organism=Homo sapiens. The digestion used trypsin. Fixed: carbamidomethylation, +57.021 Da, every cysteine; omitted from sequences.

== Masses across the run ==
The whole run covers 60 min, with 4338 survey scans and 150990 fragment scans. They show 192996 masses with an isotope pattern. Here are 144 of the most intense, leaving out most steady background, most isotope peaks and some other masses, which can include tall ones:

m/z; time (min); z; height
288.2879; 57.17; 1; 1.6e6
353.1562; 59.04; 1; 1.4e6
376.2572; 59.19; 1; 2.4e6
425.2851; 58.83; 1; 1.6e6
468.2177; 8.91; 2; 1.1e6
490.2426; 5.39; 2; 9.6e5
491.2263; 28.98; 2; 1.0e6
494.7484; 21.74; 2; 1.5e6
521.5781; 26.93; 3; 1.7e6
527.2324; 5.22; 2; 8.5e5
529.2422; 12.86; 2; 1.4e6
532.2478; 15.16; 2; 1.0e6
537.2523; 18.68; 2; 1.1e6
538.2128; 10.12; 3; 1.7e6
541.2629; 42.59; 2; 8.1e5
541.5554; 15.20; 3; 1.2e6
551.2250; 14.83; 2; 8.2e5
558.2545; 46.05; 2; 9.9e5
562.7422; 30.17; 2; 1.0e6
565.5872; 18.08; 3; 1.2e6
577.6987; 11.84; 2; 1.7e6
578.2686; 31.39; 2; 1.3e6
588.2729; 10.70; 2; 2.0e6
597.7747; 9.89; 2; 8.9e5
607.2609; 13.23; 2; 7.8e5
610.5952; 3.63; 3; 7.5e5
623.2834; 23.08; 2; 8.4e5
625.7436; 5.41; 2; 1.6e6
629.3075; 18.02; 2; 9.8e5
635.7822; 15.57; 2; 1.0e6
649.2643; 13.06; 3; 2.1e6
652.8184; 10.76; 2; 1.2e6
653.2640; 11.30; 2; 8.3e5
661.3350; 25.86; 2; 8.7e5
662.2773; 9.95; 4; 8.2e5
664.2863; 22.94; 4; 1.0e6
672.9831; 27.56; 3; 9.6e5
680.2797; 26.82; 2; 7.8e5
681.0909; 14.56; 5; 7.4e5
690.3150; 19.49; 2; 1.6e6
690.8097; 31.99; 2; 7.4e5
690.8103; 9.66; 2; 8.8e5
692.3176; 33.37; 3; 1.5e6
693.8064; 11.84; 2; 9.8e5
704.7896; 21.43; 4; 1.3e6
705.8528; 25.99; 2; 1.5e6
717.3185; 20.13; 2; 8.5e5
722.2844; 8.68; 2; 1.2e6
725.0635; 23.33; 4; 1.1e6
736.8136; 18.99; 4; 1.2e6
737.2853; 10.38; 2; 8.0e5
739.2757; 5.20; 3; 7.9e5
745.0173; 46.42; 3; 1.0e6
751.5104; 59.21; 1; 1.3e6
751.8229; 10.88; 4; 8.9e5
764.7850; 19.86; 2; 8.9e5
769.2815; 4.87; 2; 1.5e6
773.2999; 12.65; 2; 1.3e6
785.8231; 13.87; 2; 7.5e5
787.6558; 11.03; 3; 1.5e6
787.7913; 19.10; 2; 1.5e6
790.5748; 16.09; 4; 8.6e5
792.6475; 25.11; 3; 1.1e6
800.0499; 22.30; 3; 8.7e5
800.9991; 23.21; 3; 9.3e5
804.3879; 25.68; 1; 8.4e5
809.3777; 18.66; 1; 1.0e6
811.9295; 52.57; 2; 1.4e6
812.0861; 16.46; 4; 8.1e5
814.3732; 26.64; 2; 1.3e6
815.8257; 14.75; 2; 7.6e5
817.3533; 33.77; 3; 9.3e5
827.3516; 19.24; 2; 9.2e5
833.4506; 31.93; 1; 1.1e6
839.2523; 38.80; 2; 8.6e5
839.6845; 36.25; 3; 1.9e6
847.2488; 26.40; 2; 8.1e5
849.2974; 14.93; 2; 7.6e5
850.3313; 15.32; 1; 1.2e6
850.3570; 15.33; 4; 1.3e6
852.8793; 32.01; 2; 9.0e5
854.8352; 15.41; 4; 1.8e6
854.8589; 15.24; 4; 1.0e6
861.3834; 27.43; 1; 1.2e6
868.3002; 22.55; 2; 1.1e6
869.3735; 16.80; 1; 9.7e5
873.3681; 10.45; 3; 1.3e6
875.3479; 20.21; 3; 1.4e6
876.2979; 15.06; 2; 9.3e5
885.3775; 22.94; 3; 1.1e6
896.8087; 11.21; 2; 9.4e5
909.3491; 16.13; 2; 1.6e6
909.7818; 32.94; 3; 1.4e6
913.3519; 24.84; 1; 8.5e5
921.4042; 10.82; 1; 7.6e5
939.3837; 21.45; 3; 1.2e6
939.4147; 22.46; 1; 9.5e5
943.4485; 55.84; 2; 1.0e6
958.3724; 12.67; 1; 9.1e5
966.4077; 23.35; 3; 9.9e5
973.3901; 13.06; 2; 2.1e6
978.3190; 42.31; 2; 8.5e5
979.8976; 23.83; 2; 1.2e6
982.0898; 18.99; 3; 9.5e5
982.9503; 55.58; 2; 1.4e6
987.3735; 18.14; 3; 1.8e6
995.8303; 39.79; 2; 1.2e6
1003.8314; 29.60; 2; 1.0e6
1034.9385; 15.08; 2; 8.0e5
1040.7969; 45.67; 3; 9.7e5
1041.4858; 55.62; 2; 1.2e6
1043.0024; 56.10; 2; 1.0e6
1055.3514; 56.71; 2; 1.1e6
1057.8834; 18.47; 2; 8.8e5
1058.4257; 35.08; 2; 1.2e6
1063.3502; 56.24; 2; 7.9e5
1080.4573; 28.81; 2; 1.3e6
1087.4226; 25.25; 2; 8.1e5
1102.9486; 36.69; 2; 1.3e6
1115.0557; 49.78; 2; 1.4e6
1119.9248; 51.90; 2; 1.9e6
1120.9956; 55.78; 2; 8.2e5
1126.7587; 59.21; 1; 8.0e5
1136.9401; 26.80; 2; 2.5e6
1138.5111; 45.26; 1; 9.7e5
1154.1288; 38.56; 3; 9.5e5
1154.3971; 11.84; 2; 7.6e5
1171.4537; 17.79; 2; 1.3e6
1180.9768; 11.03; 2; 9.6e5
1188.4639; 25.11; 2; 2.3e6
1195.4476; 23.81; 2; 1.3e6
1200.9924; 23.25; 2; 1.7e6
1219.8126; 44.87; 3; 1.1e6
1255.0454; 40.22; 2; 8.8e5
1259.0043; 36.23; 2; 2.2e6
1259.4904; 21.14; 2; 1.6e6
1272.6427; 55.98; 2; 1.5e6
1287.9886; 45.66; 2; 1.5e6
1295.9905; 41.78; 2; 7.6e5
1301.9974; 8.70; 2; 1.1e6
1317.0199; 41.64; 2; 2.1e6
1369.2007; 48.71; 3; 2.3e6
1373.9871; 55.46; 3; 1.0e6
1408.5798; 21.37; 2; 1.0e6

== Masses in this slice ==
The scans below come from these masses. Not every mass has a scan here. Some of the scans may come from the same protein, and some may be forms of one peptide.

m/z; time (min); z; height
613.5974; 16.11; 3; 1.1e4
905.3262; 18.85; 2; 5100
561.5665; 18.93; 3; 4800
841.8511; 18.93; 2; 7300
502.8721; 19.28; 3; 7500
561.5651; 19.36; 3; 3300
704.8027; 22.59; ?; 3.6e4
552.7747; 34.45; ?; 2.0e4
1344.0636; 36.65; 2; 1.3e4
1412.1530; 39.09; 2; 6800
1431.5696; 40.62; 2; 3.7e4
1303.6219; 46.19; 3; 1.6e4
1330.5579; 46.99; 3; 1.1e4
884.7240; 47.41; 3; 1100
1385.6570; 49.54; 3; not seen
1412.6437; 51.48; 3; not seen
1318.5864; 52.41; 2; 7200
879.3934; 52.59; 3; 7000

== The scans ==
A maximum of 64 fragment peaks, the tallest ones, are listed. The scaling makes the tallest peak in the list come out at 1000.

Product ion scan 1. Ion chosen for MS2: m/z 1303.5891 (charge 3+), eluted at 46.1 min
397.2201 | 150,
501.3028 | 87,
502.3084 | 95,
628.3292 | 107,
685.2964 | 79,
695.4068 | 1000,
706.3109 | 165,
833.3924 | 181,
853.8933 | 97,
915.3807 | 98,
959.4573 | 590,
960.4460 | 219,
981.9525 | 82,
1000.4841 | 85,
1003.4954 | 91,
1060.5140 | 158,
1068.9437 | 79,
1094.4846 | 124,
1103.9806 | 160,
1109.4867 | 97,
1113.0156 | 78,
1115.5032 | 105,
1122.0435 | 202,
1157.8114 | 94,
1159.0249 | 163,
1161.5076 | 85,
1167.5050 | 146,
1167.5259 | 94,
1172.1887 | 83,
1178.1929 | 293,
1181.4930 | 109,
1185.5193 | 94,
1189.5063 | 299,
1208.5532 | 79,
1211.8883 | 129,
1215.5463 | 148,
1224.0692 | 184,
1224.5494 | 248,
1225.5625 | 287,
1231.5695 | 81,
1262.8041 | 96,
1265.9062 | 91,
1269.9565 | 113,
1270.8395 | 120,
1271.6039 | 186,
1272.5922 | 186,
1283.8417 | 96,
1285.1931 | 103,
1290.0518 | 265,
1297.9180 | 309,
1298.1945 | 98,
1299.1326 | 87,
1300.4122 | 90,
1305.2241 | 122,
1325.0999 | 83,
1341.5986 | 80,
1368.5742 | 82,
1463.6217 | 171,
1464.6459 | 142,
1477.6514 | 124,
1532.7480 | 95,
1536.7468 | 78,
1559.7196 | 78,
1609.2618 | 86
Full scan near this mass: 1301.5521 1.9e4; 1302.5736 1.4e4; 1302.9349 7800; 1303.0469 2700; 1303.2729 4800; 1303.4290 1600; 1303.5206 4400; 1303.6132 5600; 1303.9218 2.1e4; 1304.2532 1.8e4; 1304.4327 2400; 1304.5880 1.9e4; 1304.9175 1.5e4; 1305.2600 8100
Putative IDs: {"YDTPIDKPSDSLSIGNGDNSQQISNSDTPS[Phospho]PPPGLSK": "low"}
Annotated peaks:
- y5, 501.30
- y7, 695.41
- b7, 833.39
- y9, 959.46
- y18++, 960.45
- y10, 1060.51
- b21-NH3++, 1094.48
- b10-NH3, 1115.50
- precursor-NH3+++, 1297.92
- y14, 1463.62
- b14, 1532.75
- y15-NH3, 1559.72

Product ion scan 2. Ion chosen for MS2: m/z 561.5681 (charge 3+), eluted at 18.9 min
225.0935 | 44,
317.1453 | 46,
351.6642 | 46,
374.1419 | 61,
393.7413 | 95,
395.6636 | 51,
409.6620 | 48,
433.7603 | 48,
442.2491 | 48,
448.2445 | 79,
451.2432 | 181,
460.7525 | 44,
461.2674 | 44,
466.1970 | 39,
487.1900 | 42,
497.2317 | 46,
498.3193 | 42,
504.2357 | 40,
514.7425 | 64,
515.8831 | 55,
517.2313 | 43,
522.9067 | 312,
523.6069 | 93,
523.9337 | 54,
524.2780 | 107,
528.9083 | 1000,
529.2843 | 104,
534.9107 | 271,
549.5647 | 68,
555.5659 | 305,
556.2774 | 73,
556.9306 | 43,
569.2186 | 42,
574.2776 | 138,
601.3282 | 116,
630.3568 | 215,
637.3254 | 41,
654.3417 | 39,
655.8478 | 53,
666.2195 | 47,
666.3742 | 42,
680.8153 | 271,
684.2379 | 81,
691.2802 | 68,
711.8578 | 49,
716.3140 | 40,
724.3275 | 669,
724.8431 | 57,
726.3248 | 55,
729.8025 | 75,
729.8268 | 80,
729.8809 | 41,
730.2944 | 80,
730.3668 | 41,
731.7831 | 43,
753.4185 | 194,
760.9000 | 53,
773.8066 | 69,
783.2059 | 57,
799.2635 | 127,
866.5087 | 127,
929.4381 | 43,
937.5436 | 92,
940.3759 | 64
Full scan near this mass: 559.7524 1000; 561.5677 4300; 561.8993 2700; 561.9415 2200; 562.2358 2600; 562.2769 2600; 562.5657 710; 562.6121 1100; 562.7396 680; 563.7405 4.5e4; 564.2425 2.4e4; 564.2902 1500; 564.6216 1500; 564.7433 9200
Putative IDs: {"HSSGS[Phospho]MDDRPSLSAR": "low", "HSS[Phospho]GSMDDRPSLSAR": "low"}
Localization is not certain.
Annotated peaks under the best match:
- y8-H2O++, 442.25
- y8++, 451.24
- y14+++, 515.88
- precursor-H3PO4+++, 528.91
- precursor-H2O+++, 555.57
- b6-H3PO4, 569.22
- y10++, 574.28
- y6, 630.36
- y13-H3PO4++, 680.82
- b7-H3PO4, 684.24
- y14-H3PO4++, 724.33
- y13++, 729.80
- b8-H3PO4, 799.26

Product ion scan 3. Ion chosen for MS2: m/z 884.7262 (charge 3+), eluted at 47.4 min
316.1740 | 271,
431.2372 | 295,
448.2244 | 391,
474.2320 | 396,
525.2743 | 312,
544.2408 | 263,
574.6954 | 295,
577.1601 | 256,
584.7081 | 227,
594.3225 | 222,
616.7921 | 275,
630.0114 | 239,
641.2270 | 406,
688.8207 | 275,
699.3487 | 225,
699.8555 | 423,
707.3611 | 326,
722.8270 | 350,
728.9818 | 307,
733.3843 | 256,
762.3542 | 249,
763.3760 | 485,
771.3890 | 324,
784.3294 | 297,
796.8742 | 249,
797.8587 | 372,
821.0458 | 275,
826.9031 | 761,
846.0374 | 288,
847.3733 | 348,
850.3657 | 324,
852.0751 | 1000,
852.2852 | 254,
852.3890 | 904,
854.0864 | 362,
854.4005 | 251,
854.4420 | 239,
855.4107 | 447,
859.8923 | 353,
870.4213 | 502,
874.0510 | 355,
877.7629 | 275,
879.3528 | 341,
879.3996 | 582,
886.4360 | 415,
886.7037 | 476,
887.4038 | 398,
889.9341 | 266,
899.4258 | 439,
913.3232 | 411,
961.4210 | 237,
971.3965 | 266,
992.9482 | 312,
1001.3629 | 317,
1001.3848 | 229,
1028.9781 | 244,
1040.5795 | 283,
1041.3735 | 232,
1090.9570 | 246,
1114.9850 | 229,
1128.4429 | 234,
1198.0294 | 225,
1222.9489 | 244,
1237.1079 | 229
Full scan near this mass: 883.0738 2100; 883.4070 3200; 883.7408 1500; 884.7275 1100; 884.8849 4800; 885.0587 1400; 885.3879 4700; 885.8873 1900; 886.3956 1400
Putative IDs: {"SPLM[Oxidation]HPDALVTAFQQSGSQS[Phospho]PDSR": "fairly high"}
Annotated peaks:
- y4, 474.23
- y5, 641.23
- y13-H3PO4++, 688.82
- b15++, 826.90
- b8-H2O, 847.37
- precursor-H3PO4+++, 852.08
- b16++, 870.42
- b17-H2O++, 889.93
- y8, 913.32
- y10, 1128.44

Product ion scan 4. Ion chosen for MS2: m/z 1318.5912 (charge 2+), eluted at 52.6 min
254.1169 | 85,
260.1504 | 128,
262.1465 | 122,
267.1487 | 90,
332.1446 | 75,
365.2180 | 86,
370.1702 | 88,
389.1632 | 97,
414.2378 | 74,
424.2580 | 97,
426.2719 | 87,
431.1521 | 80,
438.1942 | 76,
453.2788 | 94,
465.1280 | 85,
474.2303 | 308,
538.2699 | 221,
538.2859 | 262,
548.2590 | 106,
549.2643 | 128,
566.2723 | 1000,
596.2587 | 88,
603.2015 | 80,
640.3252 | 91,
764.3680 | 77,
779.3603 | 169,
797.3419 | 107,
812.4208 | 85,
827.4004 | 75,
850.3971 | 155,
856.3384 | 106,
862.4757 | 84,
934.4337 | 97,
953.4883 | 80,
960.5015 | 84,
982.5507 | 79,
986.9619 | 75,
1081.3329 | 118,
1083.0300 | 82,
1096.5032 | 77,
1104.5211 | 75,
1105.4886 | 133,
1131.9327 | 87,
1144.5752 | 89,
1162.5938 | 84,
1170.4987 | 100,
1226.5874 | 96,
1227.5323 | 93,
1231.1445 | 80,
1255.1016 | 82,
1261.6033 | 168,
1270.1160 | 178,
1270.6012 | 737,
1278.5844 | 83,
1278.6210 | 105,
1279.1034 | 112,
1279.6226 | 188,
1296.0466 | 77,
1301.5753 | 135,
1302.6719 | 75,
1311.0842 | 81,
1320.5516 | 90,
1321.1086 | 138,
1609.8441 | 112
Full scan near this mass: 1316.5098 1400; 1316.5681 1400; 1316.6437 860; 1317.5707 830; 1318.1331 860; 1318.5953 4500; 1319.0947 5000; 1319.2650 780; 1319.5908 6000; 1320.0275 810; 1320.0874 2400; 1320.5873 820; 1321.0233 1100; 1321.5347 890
Putative IDs: {"SPLMHPDALVTAFQQSGSQS[Phospho]PDSR": "low", "SPLMHPDALVTAFQQS[Phospho]GSQSPDSR": "very low", "SPLMHPDALVTAFQQSGS[Phospho]QSPDSR": "very low"}
Localization is not certain.
Annotated peaks under the best match:
- y2, 262.15
- y4, 474.23
- b5-H2O, 548.26
- b5, 566.27
- y19-H3PO4++, 986.96
- b11-H2O, 1144.58
- b11, 1162.59

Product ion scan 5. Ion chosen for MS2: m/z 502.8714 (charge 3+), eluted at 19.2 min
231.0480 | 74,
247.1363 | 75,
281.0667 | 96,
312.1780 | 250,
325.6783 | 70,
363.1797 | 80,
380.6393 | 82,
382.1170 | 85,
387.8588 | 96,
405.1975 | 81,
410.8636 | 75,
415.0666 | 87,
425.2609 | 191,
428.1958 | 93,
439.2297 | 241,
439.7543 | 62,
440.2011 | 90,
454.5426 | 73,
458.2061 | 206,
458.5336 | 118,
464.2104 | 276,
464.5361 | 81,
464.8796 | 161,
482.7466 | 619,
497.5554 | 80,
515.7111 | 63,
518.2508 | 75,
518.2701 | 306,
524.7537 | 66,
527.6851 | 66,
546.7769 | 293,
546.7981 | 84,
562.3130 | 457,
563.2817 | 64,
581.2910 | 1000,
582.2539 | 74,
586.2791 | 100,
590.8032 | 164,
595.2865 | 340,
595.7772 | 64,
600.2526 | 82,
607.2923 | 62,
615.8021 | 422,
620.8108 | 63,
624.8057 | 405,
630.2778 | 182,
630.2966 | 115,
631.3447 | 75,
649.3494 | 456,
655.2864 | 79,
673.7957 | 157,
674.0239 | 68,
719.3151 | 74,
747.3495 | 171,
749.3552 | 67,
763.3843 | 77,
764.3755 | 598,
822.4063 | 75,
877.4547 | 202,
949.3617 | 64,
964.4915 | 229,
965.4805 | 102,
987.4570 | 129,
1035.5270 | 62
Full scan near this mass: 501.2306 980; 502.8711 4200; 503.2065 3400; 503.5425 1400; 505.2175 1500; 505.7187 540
Putative IDs: {"CSS[Phospho]GASLDSHLHR": "high"}
Annotated peaks:
- y2, 312.18
- b3, 415.07
- y3, 425.26
- y7++, 439.23
- y8++, 482.75
- y9++, 518.27
- y10++, 546.78
- y4, 562.31
- y11-H3PO4++, 581.29
- y12-H3PO4++, 624.81
- y11++, 630.28
- y5-H2O, 631.34
- y5, 649.35
- y12++, 673.80
- y6-NH3, 747.35
- y6, 764.38
- y7, 877.45
- y8, 964.49
- y9, 1035.53

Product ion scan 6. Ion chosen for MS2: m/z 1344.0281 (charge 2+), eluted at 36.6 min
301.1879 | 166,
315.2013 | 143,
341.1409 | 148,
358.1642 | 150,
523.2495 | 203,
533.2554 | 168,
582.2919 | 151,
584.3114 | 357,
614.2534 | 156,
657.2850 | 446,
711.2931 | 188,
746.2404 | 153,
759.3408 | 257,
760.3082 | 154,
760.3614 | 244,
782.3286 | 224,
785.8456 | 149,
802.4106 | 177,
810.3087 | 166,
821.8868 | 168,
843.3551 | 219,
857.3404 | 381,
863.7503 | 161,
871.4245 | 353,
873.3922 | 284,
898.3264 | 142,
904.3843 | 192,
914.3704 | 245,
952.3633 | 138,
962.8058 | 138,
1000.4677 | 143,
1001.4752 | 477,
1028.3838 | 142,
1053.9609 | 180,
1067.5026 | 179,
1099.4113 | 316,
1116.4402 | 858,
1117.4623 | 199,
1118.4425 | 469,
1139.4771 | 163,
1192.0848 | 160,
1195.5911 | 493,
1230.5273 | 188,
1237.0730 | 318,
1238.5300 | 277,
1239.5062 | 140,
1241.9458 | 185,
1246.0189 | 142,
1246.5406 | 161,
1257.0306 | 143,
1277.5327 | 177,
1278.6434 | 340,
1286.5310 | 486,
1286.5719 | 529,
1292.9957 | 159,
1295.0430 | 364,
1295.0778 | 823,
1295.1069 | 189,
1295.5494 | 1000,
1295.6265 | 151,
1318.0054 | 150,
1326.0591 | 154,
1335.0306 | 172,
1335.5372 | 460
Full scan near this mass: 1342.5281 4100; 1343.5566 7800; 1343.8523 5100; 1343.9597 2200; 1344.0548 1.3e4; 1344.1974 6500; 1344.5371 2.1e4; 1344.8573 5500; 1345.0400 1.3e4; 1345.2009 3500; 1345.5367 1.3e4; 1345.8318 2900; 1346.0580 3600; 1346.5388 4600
Putative IDs: {"S[Phospho]PQGSAESTSSDKDDDEATDYVFR": "medium", "SPQGSAESTSS[Phospho]DKDDDEATDYVFR": "very low"}
Localization is not certain.
Annotated peaks under the best match:
- y4, 584.31
- y13-H2O++, 785.85
- y7, 871.42
- b10-H3PO4, 914.37
- y8, 1000.47
- b11, 1099.41
- b12-H3PO4, 1116.44
- y21-NH3++, 1139.48
- y10, 1230.53
- precursor-H3PO4++, 1295.04
- precursor-H3PO4++ isotope, 1295.55
- precursor-H2O++, 1335.03
- precursor-NH3++, 1335.54

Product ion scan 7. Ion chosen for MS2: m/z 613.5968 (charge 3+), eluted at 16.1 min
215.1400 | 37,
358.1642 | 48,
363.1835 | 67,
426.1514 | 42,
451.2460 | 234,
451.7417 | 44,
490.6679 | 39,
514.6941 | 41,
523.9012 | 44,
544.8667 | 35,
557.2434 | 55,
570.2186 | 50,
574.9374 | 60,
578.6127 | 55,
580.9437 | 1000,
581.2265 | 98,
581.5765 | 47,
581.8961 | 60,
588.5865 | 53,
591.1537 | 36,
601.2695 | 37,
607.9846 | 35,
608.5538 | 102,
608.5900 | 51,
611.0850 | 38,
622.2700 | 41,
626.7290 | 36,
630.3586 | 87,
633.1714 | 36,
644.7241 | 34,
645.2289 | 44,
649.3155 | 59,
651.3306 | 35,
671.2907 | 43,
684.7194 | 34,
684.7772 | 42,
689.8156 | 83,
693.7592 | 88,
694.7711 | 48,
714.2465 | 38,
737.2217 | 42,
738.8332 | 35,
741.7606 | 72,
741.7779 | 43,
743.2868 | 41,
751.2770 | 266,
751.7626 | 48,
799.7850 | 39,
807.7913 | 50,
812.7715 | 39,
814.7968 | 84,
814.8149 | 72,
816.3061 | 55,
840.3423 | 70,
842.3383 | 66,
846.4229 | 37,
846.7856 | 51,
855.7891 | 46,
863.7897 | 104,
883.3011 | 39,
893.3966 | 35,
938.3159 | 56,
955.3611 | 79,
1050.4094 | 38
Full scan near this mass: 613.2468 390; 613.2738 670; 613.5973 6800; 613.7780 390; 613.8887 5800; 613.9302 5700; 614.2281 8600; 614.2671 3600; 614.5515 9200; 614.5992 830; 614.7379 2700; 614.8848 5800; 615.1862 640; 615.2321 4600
Putative IDs: {"RHS[Phospho]SGSMDDRPSLSAR": "medium", "RHSSGS[Phospho]MDDRPSLSAR": "very low", "RHSS[Phospho]GSMDDRPSLSAR": "very low"}
Localization is not certain.
Annotated peaks under the best match:
- b3-H3PO4, 363.18
- y8++, 451.25
- precursor-H3PO4+++, 580.94
- y6, 630.36
- b11-NH3++, 645.23
- y13++, 689.82
- b8-H3PO4, 840.34
- b8, 938.32
- b9-H3PO4, 955.36

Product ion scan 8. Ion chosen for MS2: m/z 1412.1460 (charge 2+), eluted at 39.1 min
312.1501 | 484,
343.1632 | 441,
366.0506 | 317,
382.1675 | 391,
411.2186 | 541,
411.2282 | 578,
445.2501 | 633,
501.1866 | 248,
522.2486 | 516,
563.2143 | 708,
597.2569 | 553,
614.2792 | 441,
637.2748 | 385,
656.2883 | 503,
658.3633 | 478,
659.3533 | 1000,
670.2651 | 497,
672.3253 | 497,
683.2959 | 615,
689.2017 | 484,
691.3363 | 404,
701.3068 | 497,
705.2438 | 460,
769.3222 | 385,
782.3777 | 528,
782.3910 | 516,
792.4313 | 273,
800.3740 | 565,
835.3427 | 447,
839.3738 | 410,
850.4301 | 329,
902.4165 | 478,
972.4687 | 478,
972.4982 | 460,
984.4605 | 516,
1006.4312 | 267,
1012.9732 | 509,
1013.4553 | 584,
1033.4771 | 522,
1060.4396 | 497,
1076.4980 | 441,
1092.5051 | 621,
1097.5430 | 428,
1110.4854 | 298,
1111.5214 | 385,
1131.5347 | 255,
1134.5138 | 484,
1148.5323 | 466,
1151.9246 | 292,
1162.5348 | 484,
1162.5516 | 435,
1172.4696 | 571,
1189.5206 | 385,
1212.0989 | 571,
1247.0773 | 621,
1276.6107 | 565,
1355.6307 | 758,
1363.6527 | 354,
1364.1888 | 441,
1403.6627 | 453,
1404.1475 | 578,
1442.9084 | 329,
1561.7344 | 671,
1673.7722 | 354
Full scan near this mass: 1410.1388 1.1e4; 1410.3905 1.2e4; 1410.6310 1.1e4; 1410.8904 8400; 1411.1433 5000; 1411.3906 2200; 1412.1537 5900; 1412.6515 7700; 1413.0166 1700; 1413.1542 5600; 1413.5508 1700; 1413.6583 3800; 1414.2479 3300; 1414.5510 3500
Putative IDs: {"ELSVQDQPSLSPTSLQNSSSHT[Phospho]TTAK": "very low", "ELSVQDQPSLSPTSLQNSSS[Phospho]HTTTAK": "very low", "ELSVQDQPSLSPTSLQNSSSHTT[Phospho]TAK": "very low", "ELSVQDQPSLSPTSLQNSSSHTTT[Phospho]AK": "very low"}
Localization is not certain.
Annotated peaks under the best match:
- b7, 800.37
- b9, 984.46
- y20++, 1076.50
- b10, 1097.54
- y22-NH3++, 1189.52

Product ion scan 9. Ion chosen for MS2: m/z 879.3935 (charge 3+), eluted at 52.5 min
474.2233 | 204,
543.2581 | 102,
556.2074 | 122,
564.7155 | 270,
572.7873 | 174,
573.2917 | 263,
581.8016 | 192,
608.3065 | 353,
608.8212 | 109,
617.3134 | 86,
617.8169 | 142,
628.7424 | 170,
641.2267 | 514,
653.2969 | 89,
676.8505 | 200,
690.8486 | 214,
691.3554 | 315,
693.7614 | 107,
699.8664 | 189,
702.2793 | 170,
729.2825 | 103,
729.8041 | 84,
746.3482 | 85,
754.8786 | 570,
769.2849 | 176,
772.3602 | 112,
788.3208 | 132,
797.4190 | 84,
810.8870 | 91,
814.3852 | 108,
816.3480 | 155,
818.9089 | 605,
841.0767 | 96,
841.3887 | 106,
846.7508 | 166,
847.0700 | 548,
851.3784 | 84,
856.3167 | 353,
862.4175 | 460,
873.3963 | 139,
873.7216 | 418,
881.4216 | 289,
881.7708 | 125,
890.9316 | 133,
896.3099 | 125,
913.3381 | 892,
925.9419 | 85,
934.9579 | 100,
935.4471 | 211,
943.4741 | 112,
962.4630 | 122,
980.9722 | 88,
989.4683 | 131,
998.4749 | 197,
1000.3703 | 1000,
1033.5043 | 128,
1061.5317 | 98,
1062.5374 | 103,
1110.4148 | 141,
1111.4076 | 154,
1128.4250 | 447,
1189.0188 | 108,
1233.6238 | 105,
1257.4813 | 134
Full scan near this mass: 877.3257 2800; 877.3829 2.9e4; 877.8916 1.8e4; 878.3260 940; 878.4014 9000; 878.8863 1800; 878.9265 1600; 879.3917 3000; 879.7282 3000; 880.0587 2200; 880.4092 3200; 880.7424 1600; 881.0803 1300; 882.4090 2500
Relative to scan 3, this peptide measures about 16.00 Da lighter. The peaks in common include that scan's y4, y5, y8 and y10. Moved by the same mass, divided by the ion's charge: that scan's b15++ to 818.91, b16++ to 862.42.
Putative IDs: {"SPLMHPDALVTAFQQSGSQS[Phospho]PDSR": "high"}
Annotated peaks:
- y4, 474.22
- y5-H3PO4, 543.26
- y10-NH3++, 556.21
- y10++, 564.72
- b11-H2O++, 572.79
- b11++, 581.80
- b12-H2O++, 608.31
- b12++, 617.31
- y11++, 628.74
- y5, 641.23
- y12-H3PO4++, 653.30
- b13++, 690.85
- b13++ isotope, 691.36
- y12-NH3++, 693.76
- y12++, 702.28
- y13-NH3++, 729.28
- b14++, 754.88
- y6, 769.28
- y14++, 788.32
- b15++, 818.91
- y7, 856.32
- b16++, 862.42
- precursor-H2O+++, 873.40
- precursor-NH3+++, 873.72
- b17++, 890.93
- y8-NH3, 896.31
- y8, 913.34
- b18-NH3++, 925.94
- b9, 962.46
- b19-H2O++, 989.47
- b19++, 998.47
- y9, 1000.37
- b10, 1061.53
- b10 isotope, 1062.54
- y10-H2O, 1110.41
- y10-NH3, 1111.41
- y10, 1128.43
- b12, 1233.62

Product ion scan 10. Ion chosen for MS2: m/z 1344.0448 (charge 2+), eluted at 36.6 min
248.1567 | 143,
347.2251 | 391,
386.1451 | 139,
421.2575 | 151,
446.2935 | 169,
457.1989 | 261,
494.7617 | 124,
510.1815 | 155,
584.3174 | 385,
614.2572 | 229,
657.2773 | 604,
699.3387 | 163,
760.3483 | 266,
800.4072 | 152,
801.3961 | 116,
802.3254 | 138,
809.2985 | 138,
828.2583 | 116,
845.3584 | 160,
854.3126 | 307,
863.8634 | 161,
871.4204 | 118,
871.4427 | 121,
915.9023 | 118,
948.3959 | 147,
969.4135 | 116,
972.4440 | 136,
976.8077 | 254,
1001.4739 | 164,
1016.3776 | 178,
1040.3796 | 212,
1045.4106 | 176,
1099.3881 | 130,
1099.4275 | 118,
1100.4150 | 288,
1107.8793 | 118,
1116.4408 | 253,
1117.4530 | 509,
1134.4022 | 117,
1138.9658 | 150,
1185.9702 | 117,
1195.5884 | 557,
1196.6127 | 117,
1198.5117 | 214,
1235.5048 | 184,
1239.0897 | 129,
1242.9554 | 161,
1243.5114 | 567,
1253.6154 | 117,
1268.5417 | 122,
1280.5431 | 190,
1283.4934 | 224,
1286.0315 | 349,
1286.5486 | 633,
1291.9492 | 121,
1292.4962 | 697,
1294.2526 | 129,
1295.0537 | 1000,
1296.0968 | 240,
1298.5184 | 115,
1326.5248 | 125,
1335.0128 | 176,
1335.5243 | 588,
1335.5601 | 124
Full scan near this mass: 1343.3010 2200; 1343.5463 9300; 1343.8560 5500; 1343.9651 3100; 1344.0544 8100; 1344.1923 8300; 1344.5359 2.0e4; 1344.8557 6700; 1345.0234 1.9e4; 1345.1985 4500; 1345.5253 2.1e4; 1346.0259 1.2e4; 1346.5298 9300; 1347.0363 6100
Putative IDs: {"SPQGSAESTSS[Phospho]DKDDDEATDYVFR": "low", "SPQGSAESTS[Phospho]SDKDDDEATDYVFR": "very low", "S[Phospho]PQGSAESTSSDKDDDEATDYVFR": "very low"}
Localization is not certain.
Annotated peaks under the best match:
- y3, 421.26
- b5, 457.20
- y4, 584.32
- b7, 657.28
- y5, 699.34
- y6, 800.41
- b9, 845.36
- y7, 871.42
- b11, 1099.39
- b12-H3PO4, 1116.44
- y21-H3PO4++, 1138.97
- y22-H2O++, 1242.96
- precursor-H3PO4++, 1295.05
- precursor-H2O++, 1335.01
- precursor-NH3++, 1335.52

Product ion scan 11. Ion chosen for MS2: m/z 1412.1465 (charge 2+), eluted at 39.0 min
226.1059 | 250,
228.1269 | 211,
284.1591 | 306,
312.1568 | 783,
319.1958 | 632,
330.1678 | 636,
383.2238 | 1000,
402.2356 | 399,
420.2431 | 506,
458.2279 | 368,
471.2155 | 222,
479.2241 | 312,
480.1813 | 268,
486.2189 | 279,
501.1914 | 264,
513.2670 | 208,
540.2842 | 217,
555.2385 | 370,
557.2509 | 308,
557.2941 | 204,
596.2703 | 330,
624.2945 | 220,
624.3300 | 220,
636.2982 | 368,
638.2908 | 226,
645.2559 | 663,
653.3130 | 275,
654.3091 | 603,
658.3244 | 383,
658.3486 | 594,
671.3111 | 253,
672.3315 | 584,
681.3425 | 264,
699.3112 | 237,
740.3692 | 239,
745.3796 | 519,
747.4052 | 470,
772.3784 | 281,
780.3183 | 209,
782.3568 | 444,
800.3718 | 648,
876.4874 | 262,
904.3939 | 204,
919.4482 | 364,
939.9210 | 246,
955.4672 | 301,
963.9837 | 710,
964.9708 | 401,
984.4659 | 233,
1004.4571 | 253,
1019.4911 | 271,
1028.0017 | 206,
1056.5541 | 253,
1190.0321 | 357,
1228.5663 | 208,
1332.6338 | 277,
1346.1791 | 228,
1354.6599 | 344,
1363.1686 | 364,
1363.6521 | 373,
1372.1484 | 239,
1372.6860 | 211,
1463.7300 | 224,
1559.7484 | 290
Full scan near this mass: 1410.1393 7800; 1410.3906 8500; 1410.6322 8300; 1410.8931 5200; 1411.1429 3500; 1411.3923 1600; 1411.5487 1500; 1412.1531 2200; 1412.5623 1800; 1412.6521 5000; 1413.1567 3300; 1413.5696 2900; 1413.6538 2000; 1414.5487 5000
Putative IDs: {"ELSVQDQPSLS[Phospho]PTSLQNSSSHTTTAK": "medium", "ELSVQDQPS[Phospho]LSPTSLQNSSSHTTTAK": "very low", "ELSVQDQPSLSPTS[Phospho]LQNSSSHTTTAK": "very low"}
Localization is not certain.
Annotated peaks under the best match:
- b3-H2O, 312.16
- y3, 319.20
- b3, 330.17
- y4-H2O, 402.24
- y4, 420.24
- VQDQ internal, 471.22
- b5, 557.29
- b6-H2O, 654.31
- y6, 658.35
- b6, 672.33
- y13++, 681.34
- y7, 745.38
- a7, 772.38
- b7-H2O, 782.36
- b7, 800.37
- y9, 919.45
- b9, 984.47
- precursor-H3PO4++, 1363.17
- y15, 1559.75

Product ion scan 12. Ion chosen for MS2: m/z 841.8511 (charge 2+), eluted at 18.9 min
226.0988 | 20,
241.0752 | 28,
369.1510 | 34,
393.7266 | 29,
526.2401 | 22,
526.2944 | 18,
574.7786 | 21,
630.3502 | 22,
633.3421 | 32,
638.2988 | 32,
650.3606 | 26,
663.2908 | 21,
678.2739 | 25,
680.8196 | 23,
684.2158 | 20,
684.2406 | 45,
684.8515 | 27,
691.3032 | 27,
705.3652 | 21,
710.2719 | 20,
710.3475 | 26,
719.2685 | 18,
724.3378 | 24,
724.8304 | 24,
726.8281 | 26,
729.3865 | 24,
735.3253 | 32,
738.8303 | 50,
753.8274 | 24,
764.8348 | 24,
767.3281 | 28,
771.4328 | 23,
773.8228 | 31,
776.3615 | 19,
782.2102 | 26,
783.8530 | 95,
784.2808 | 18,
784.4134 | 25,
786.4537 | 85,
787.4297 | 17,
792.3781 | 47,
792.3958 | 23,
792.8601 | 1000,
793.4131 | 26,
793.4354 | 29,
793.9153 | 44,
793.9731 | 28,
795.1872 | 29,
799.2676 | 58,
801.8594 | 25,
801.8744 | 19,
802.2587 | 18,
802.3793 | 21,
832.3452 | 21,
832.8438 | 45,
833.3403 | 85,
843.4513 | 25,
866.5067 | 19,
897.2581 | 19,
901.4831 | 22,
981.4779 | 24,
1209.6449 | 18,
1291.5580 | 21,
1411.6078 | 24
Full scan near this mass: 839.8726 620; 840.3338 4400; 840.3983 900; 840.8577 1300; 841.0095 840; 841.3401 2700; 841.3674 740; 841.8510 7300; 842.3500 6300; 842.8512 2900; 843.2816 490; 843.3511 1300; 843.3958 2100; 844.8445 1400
Putative IDs: {"HSSGS[Phospho]MDDRPSLSAR": "fairly high", "HSS[Phospho]GSMDDRPSLSAR": "very low"}
Localization is not certain.
Annotated peaks under the best match:
- b4, 369.15
- y7++, 393.73
- y6, 630.35
- y13-H3PO4++, 680.82
- b7-H3PO4, 684.24
- b13-H2O++, 710.27
- b13++, 719.27
- y14-H3PO4++, 724.34
- b7, 782.21
- y7, 786.45
- precursor-H3PO4++, 792.86
- b8-H3PO4, 799.27
- precursor-H2O++, 832.84
- precursor-NH3++, 833.34
- b8, 897.26
- y8, 901.48

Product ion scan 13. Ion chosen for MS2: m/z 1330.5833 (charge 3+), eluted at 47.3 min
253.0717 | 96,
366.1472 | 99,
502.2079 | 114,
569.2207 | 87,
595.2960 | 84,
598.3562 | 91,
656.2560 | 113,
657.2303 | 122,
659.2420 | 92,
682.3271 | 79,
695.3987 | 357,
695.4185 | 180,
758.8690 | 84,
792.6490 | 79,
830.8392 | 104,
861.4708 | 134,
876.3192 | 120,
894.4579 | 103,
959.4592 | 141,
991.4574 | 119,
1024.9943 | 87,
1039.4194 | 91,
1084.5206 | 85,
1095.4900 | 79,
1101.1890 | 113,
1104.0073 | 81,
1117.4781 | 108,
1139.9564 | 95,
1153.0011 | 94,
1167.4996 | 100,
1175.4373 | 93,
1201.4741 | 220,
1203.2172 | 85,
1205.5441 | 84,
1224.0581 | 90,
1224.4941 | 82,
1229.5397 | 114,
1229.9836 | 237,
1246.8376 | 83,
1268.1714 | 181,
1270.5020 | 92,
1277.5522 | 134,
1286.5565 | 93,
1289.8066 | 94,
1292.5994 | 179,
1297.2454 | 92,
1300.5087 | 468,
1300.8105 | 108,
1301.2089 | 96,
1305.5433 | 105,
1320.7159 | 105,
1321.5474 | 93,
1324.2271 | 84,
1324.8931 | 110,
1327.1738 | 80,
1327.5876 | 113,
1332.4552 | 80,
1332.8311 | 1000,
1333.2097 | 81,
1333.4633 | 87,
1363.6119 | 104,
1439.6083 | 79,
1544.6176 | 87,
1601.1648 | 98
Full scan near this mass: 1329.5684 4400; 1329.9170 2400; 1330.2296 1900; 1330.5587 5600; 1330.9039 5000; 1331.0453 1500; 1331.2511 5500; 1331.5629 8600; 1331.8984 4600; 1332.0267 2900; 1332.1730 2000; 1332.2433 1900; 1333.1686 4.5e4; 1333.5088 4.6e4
Putative IDs: {"YDTPIDKPSDSLSIGN[Deamidated]GDNSQQIS[Phospho]NSDTPS[Phospho]PPPGLSK": "very low", "YDTPIDKPSDSLSIGNGDNSQQISNSDT[Phospho]PS[Phospho]PPPGLSK isolated at M+1": "very low", "YDT[Phospho]PIDKPSDSLSIGNGDNSQQISNSDTPS[Phospho]PPPGLSK isolated at M+1": "very low", "YDTPIDKPSDSLSIGNGDNSQQIS[Phospho]NSDTPS[Phospho]PPPGLSK isolated at M+1": "very low"}
Annotated peaks under the best match:
- y6, 598.36
- y7, 695.42
- y9-H3PO4, 861.47
- y9, 959.46
- b22++, 1167.50
- b23++, 1224.06
- precursor-NH3+++, 1324.89

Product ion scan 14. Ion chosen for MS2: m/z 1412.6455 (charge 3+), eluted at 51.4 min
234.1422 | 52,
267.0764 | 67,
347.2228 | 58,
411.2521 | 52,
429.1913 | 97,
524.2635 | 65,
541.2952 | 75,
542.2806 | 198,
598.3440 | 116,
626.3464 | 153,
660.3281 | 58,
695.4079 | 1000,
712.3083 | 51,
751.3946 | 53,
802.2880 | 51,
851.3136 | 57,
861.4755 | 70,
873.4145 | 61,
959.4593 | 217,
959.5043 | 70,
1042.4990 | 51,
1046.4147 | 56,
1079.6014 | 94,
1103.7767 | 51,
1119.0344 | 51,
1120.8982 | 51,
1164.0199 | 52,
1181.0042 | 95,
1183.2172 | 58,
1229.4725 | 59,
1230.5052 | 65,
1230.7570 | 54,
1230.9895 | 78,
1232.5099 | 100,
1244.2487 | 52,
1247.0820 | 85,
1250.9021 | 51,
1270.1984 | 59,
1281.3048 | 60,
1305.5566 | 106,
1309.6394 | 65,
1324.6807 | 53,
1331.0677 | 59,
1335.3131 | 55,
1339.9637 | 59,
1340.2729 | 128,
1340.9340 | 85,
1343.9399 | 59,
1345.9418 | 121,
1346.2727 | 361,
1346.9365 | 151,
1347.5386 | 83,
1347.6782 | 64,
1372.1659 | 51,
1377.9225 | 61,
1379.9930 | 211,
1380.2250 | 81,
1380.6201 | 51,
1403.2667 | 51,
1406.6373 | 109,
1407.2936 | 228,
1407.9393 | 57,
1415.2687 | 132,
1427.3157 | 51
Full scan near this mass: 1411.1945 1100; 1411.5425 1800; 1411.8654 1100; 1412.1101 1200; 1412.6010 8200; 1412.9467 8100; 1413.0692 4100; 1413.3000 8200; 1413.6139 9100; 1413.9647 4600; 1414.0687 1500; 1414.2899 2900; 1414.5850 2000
Putative IDs: {"VTPLQSPIDKPSDSLSIGNGDNSQQISNSDT[Phospho]PS[Phospho]PPPGLSK isolated at M+1": "very low", "VTPLQSPIDKPS[Phospho]DSLSIGN[Deamidated]GDNSQQISNSDTPS[Phospho]PPPGLSK": "very low", "VTPLQSPIDKPSDS[Phospho]LSIGNGDNSQQISNSDTPS[Phospho]PPPGLSK isolated at M+1": "very low", "VTPLQSPIDKPS[Phospho]DSLSIGNGDNSQQISNSDTPS[Phospho]PPPGLSK isolated at M+1": "very low"}
Annotated peaks under the best match:
- y2, 234.14
- y3, 347.22
- b4, 411.25
- y6, 598.34
- b6, 626.35
- y7, 695.41
- y9-H3PO4, 861.48
- y9, 959.46
- y10-H3PO4, 1042.50
- b10, 1079.60
- precursor-NH3+++, 1406.64

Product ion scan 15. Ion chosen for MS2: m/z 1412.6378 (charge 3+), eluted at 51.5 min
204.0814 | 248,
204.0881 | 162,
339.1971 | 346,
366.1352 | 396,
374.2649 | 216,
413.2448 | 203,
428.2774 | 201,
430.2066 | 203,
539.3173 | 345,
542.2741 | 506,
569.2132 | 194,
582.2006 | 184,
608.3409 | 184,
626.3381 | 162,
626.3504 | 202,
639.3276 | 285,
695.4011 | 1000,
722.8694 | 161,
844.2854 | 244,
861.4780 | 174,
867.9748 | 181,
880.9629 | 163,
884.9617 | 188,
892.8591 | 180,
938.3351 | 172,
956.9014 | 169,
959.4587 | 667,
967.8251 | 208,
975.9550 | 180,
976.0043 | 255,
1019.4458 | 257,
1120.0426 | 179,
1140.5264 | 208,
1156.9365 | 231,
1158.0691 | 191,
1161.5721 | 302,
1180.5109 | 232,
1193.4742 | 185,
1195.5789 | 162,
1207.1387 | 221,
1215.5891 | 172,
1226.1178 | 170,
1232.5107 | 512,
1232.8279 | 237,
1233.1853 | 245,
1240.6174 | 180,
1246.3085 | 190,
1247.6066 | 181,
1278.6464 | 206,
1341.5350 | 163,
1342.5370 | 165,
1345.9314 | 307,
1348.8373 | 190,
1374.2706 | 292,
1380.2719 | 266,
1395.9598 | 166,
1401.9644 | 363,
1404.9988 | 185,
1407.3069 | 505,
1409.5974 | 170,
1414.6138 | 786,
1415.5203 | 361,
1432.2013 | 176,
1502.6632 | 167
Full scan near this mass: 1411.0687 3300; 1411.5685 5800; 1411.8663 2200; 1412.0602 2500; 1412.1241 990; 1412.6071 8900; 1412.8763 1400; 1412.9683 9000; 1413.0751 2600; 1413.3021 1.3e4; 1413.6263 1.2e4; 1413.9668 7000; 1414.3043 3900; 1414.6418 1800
Putative IDs: {"VTPLQSPIDKPSDSLSIGN[Deamidated]GDNSQQISNS[Phospho]DTPS[Phospho]PPPGLSK": "low"}
Annotated peaks:
- b5, 539.32
- b6-H2O, 608.34
- b6, 626.35
- y7, 695.40
- y9-H3PO4, 861.48
- y17++, 956.90
- y9, 959.46
- b19++, 976.00
- y23-H3PO4++, 1180.51
- y12, 1342.54
- y38+++, 1345.93

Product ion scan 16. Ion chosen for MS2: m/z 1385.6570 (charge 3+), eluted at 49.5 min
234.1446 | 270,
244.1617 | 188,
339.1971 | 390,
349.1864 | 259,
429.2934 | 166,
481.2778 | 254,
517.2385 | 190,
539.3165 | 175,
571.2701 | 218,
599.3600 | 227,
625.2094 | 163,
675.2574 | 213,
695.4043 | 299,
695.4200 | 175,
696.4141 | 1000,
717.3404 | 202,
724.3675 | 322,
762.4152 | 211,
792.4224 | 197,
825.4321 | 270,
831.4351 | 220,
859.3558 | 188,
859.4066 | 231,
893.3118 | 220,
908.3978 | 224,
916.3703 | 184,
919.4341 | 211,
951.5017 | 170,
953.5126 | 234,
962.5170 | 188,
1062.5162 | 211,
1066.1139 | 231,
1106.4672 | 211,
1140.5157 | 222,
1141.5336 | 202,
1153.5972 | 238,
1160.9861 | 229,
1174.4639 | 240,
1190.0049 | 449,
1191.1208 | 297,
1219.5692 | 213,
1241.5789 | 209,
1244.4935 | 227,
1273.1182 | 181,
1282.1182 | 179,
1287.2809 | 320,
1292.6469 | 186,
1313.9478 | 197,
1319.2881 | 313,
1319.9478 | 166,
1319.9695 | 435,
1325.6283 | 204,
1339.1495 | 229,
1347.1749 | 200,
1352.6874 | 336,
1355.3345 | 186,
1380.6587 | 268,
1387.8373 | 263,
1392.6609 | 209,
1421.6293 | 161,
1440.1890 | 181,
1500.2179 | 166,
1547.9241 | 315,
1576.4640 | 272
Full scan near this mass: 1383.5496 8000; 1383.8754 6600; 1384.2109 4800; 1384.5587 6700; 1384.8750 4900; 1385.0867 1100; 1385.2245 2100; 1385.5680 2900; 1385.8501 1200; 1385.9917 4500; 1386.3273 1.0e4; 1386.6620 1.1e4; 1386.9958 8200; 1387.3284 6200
Putative IDs: {"VTPLQSPIDKPSDSLSIGNGDNSQQISNSDTPS[Phospho]PPPGLSK": "very low", "VTPLQSPIDKPSDSLSIGNGDNSQQISNSDT[Phospho]PSPPPGLSK": "very low"}
Localization is not certain.
Annotated peaks under the best match:
- y2, 234.14
- y7-H2O++, 339.20
- b5, 539.32
- y7, 695.40
- b14-H2O++, 724.37
- y17-NH3++, 908.40
- b9, 951.50
- y10-H3PO4, 962.52

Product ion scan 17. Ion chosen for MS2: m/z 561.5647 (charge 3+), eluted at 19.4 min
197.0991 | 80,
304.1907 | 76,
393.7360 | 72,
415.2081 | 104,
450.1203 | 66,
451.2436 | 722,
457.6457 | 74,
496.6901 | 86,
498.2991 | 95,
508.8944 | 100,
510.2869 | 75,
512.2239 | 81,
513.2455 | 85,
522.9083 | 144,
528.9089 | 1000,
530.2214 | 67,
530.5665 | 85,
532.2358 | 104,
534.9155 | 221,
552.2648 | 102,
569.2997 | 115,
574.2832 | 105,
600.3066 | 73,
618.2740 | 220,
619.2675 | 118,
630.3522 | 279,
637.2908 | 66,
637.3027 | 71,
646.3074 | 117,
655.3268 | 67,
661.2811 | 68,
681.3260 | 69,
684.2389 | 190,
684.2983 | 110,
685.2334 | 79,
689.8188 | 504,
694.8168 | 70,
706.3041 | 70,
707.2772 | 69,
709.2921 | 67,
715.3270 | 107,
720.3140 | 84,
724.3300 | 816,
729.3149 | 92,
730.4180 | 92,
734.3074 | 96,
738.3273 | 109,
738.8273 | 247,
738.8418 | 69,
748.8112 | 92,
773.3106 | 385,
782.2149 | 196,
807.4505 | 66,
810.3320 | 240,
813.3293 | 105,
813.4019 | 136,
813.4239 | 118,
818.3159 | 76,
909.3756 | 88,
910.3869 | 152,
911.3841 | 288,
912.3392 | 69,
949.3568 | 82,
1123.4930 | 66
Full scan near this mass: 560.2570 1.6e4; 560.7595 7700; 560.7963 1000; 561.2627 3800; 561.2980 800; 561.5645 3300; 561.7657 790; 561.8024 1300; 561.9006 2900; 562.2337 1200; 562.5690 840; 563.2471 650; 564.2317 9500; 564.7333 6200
Same neutral mass as scan 12, at another charge and at about the same time. A modification may sit on another residue here, which would move the fragments between the two sites. The peaks in common include scan 12's b7, y6 and y7++.
Putative IDs: {"HS[Phospho]SGSMDDRPSLSAR": "fairly high"}
Annotated peaks:
- y7++, 393.74
- y8++, 451.24
- precursor-H3PO4+++, 528.91
- y10++, 574.28
- y6, 630.35
- y12-H2O++, 637.30
- y12++, 646.31
- b7-H3PO4, 684.24
- y13++, 689.82
- y14-H3PO4++, 724.33
- y14++, 773.31
- b7, 782.21

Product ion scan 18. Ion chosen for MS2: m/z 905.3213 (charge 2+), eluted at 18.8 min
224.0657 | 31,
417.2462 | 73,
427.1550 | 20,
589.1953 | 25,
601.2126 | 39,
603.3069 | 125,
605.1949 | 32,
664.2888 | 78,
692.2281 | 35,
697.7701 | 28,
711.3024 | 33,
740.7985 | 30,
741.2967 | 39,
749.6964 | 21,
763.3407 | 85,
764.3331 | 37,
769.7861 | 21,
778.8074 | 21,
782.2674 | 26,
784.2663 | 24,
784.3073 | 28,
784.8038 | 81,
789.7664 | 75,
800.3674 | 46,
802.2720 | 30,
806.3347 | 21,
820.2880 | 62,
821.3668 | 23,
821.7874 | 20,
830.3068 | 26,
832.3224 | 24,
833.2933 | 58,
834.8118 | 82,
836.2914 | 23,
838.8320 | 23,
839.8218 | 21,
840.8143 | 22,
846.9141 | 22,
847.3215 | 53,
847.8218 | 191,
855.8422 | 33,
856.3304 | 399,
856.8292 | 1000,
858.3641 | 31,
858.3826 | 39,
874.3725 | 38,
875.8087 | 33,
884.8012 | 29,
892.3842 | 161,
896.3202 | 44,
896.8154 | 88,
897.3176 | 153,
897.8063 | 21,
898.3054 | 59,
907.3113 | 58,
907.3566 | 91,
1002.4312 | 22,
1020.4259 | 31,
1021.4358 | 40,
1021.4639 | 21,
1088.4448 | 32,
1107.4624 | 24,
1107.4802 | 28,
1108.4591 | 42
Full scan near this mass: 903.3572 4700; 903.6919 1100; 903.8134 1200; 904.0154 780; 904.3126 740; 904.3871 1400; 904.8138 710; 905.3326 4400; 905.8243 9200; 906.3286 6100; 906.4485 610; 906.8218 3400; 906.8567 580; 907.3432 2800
Putative IDs: {"GSSSGS[Phospho]CSQECGEELR": "low", "GSSS[Phospho]GSCSQECGEELR": "low"}
Localization is not certain.
Annotated peaks under the best match:
- y3, 417.25
- y5, 603.31
- b7-H3PO4, 605.19
- b8-H3PO4, 692.23
- y13-H3PO4++, 740.80
- y13-H3PO4++ isotope, 741.30
- y6, 763.34
- y14-H3PO4++, 784.31
- y13++, 789.77
- b9-H3PO4, 820.29
- y14++, 833.29
- precursor-H3PO4++, 856.33
- y7-H2O, 874.37
- y7, 892.38
- precursor-H2O++, 896.32
- precursor-NH3++, 896.82
- precursor-NH3++ isotope, 897.32
- y8-H2O, 1002.43
- y8, 1020.43
- y9, 1107.48

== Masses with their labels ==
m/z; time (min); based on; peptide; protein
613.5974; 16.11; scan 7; RHS[Phospho]SGSMDDRPSLSAR (site uncertain); SGSM1
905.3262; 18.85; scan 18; GSSSGS[Phospho]CSQECGEELR (site uncertain); TBC1D8
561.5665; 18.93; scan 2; HSSGS[Phospho]MDDRPSLSAR (site uncertain); SGSM1
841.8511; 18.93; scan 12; HSSGS[Phospho]MDDRPSLSAR (site uncertain); SGSM1
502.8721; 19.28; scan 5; CSS[Phospho]GASLDSHLHR; SGSM1
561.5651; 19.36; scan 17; HS[Phospho]SGSMDDRPSLSAR; SGSM1
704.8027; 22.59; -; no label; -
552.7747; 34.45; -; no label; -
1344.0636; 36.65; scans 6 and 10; S[Phospho]PQGSAESTSSDKDDDEATDYVFR (site uncertain); SGSM1
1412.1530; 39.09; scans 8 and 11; ELSVQDQPSLS[Phospho]PTSLQNSSSHTTTAK (site uncertain); CNOT4
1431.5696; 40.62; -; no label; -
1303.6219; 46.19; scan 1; YDTPIDKPSDSLSIGNGDNSQQISNSDTPS[Phospho]PPPGLSK (uncertain); CNOT4, if the peptide is right
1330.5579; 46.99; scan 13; YDTPIDKPSDSLSIGN[Deamidated]GDNSQQIS[Phospho]NSDTPS[Phospho]PPPGLSK (only a guess); CNOT4, if the peptide is right
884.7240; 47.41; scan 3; SPLM[Oxidation]HPDALVTAFQQSGSQS[Phospho]PDSR; TBC1D8
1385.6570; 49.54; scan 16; VTPLQSPIDKPSDSLSIGNGDNSQQISNSDTPS[Phospho]PPPGLSK (only a guess); a variant or close relative of CNOT4, if the peptide is right
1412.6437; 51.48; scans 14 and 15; VTPLQSPIDKPSDSLSIGN[Deamidated]GDNSQQISNS[Phospho]DTPS[Phospho]PPPGLSK (only a guess); a variant or close relative of CNOT4, if the peptide is right
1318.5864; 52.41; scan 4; SPLMHPDALVTAFQQSGSQS[Phospho]PDSR (only a guess); TBC1D8, if the peptide is right
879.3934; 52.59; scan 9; SPLMHPDALVTAFQQSGSQS[Phospho]PDSR; TBC1D8

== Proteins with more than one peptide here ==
- Scans 2, 5, 6, 7, 12 and 17: 4 peptides of Small G protein signaling modulator 1 (SGSM1, Q2NKQ1). These scans cover residues 227-242, 397-420 and 683-695 of its 1148 residues. Scan 10 may belong here too.
- Scans 3, 9 and 18: 2 peptides of TBC1 domain family member 8 (TBC1D8, O95759). These scans cover residues 445-468 and 1034-1049 of its 1140 residues. Scan 4 may belong here too.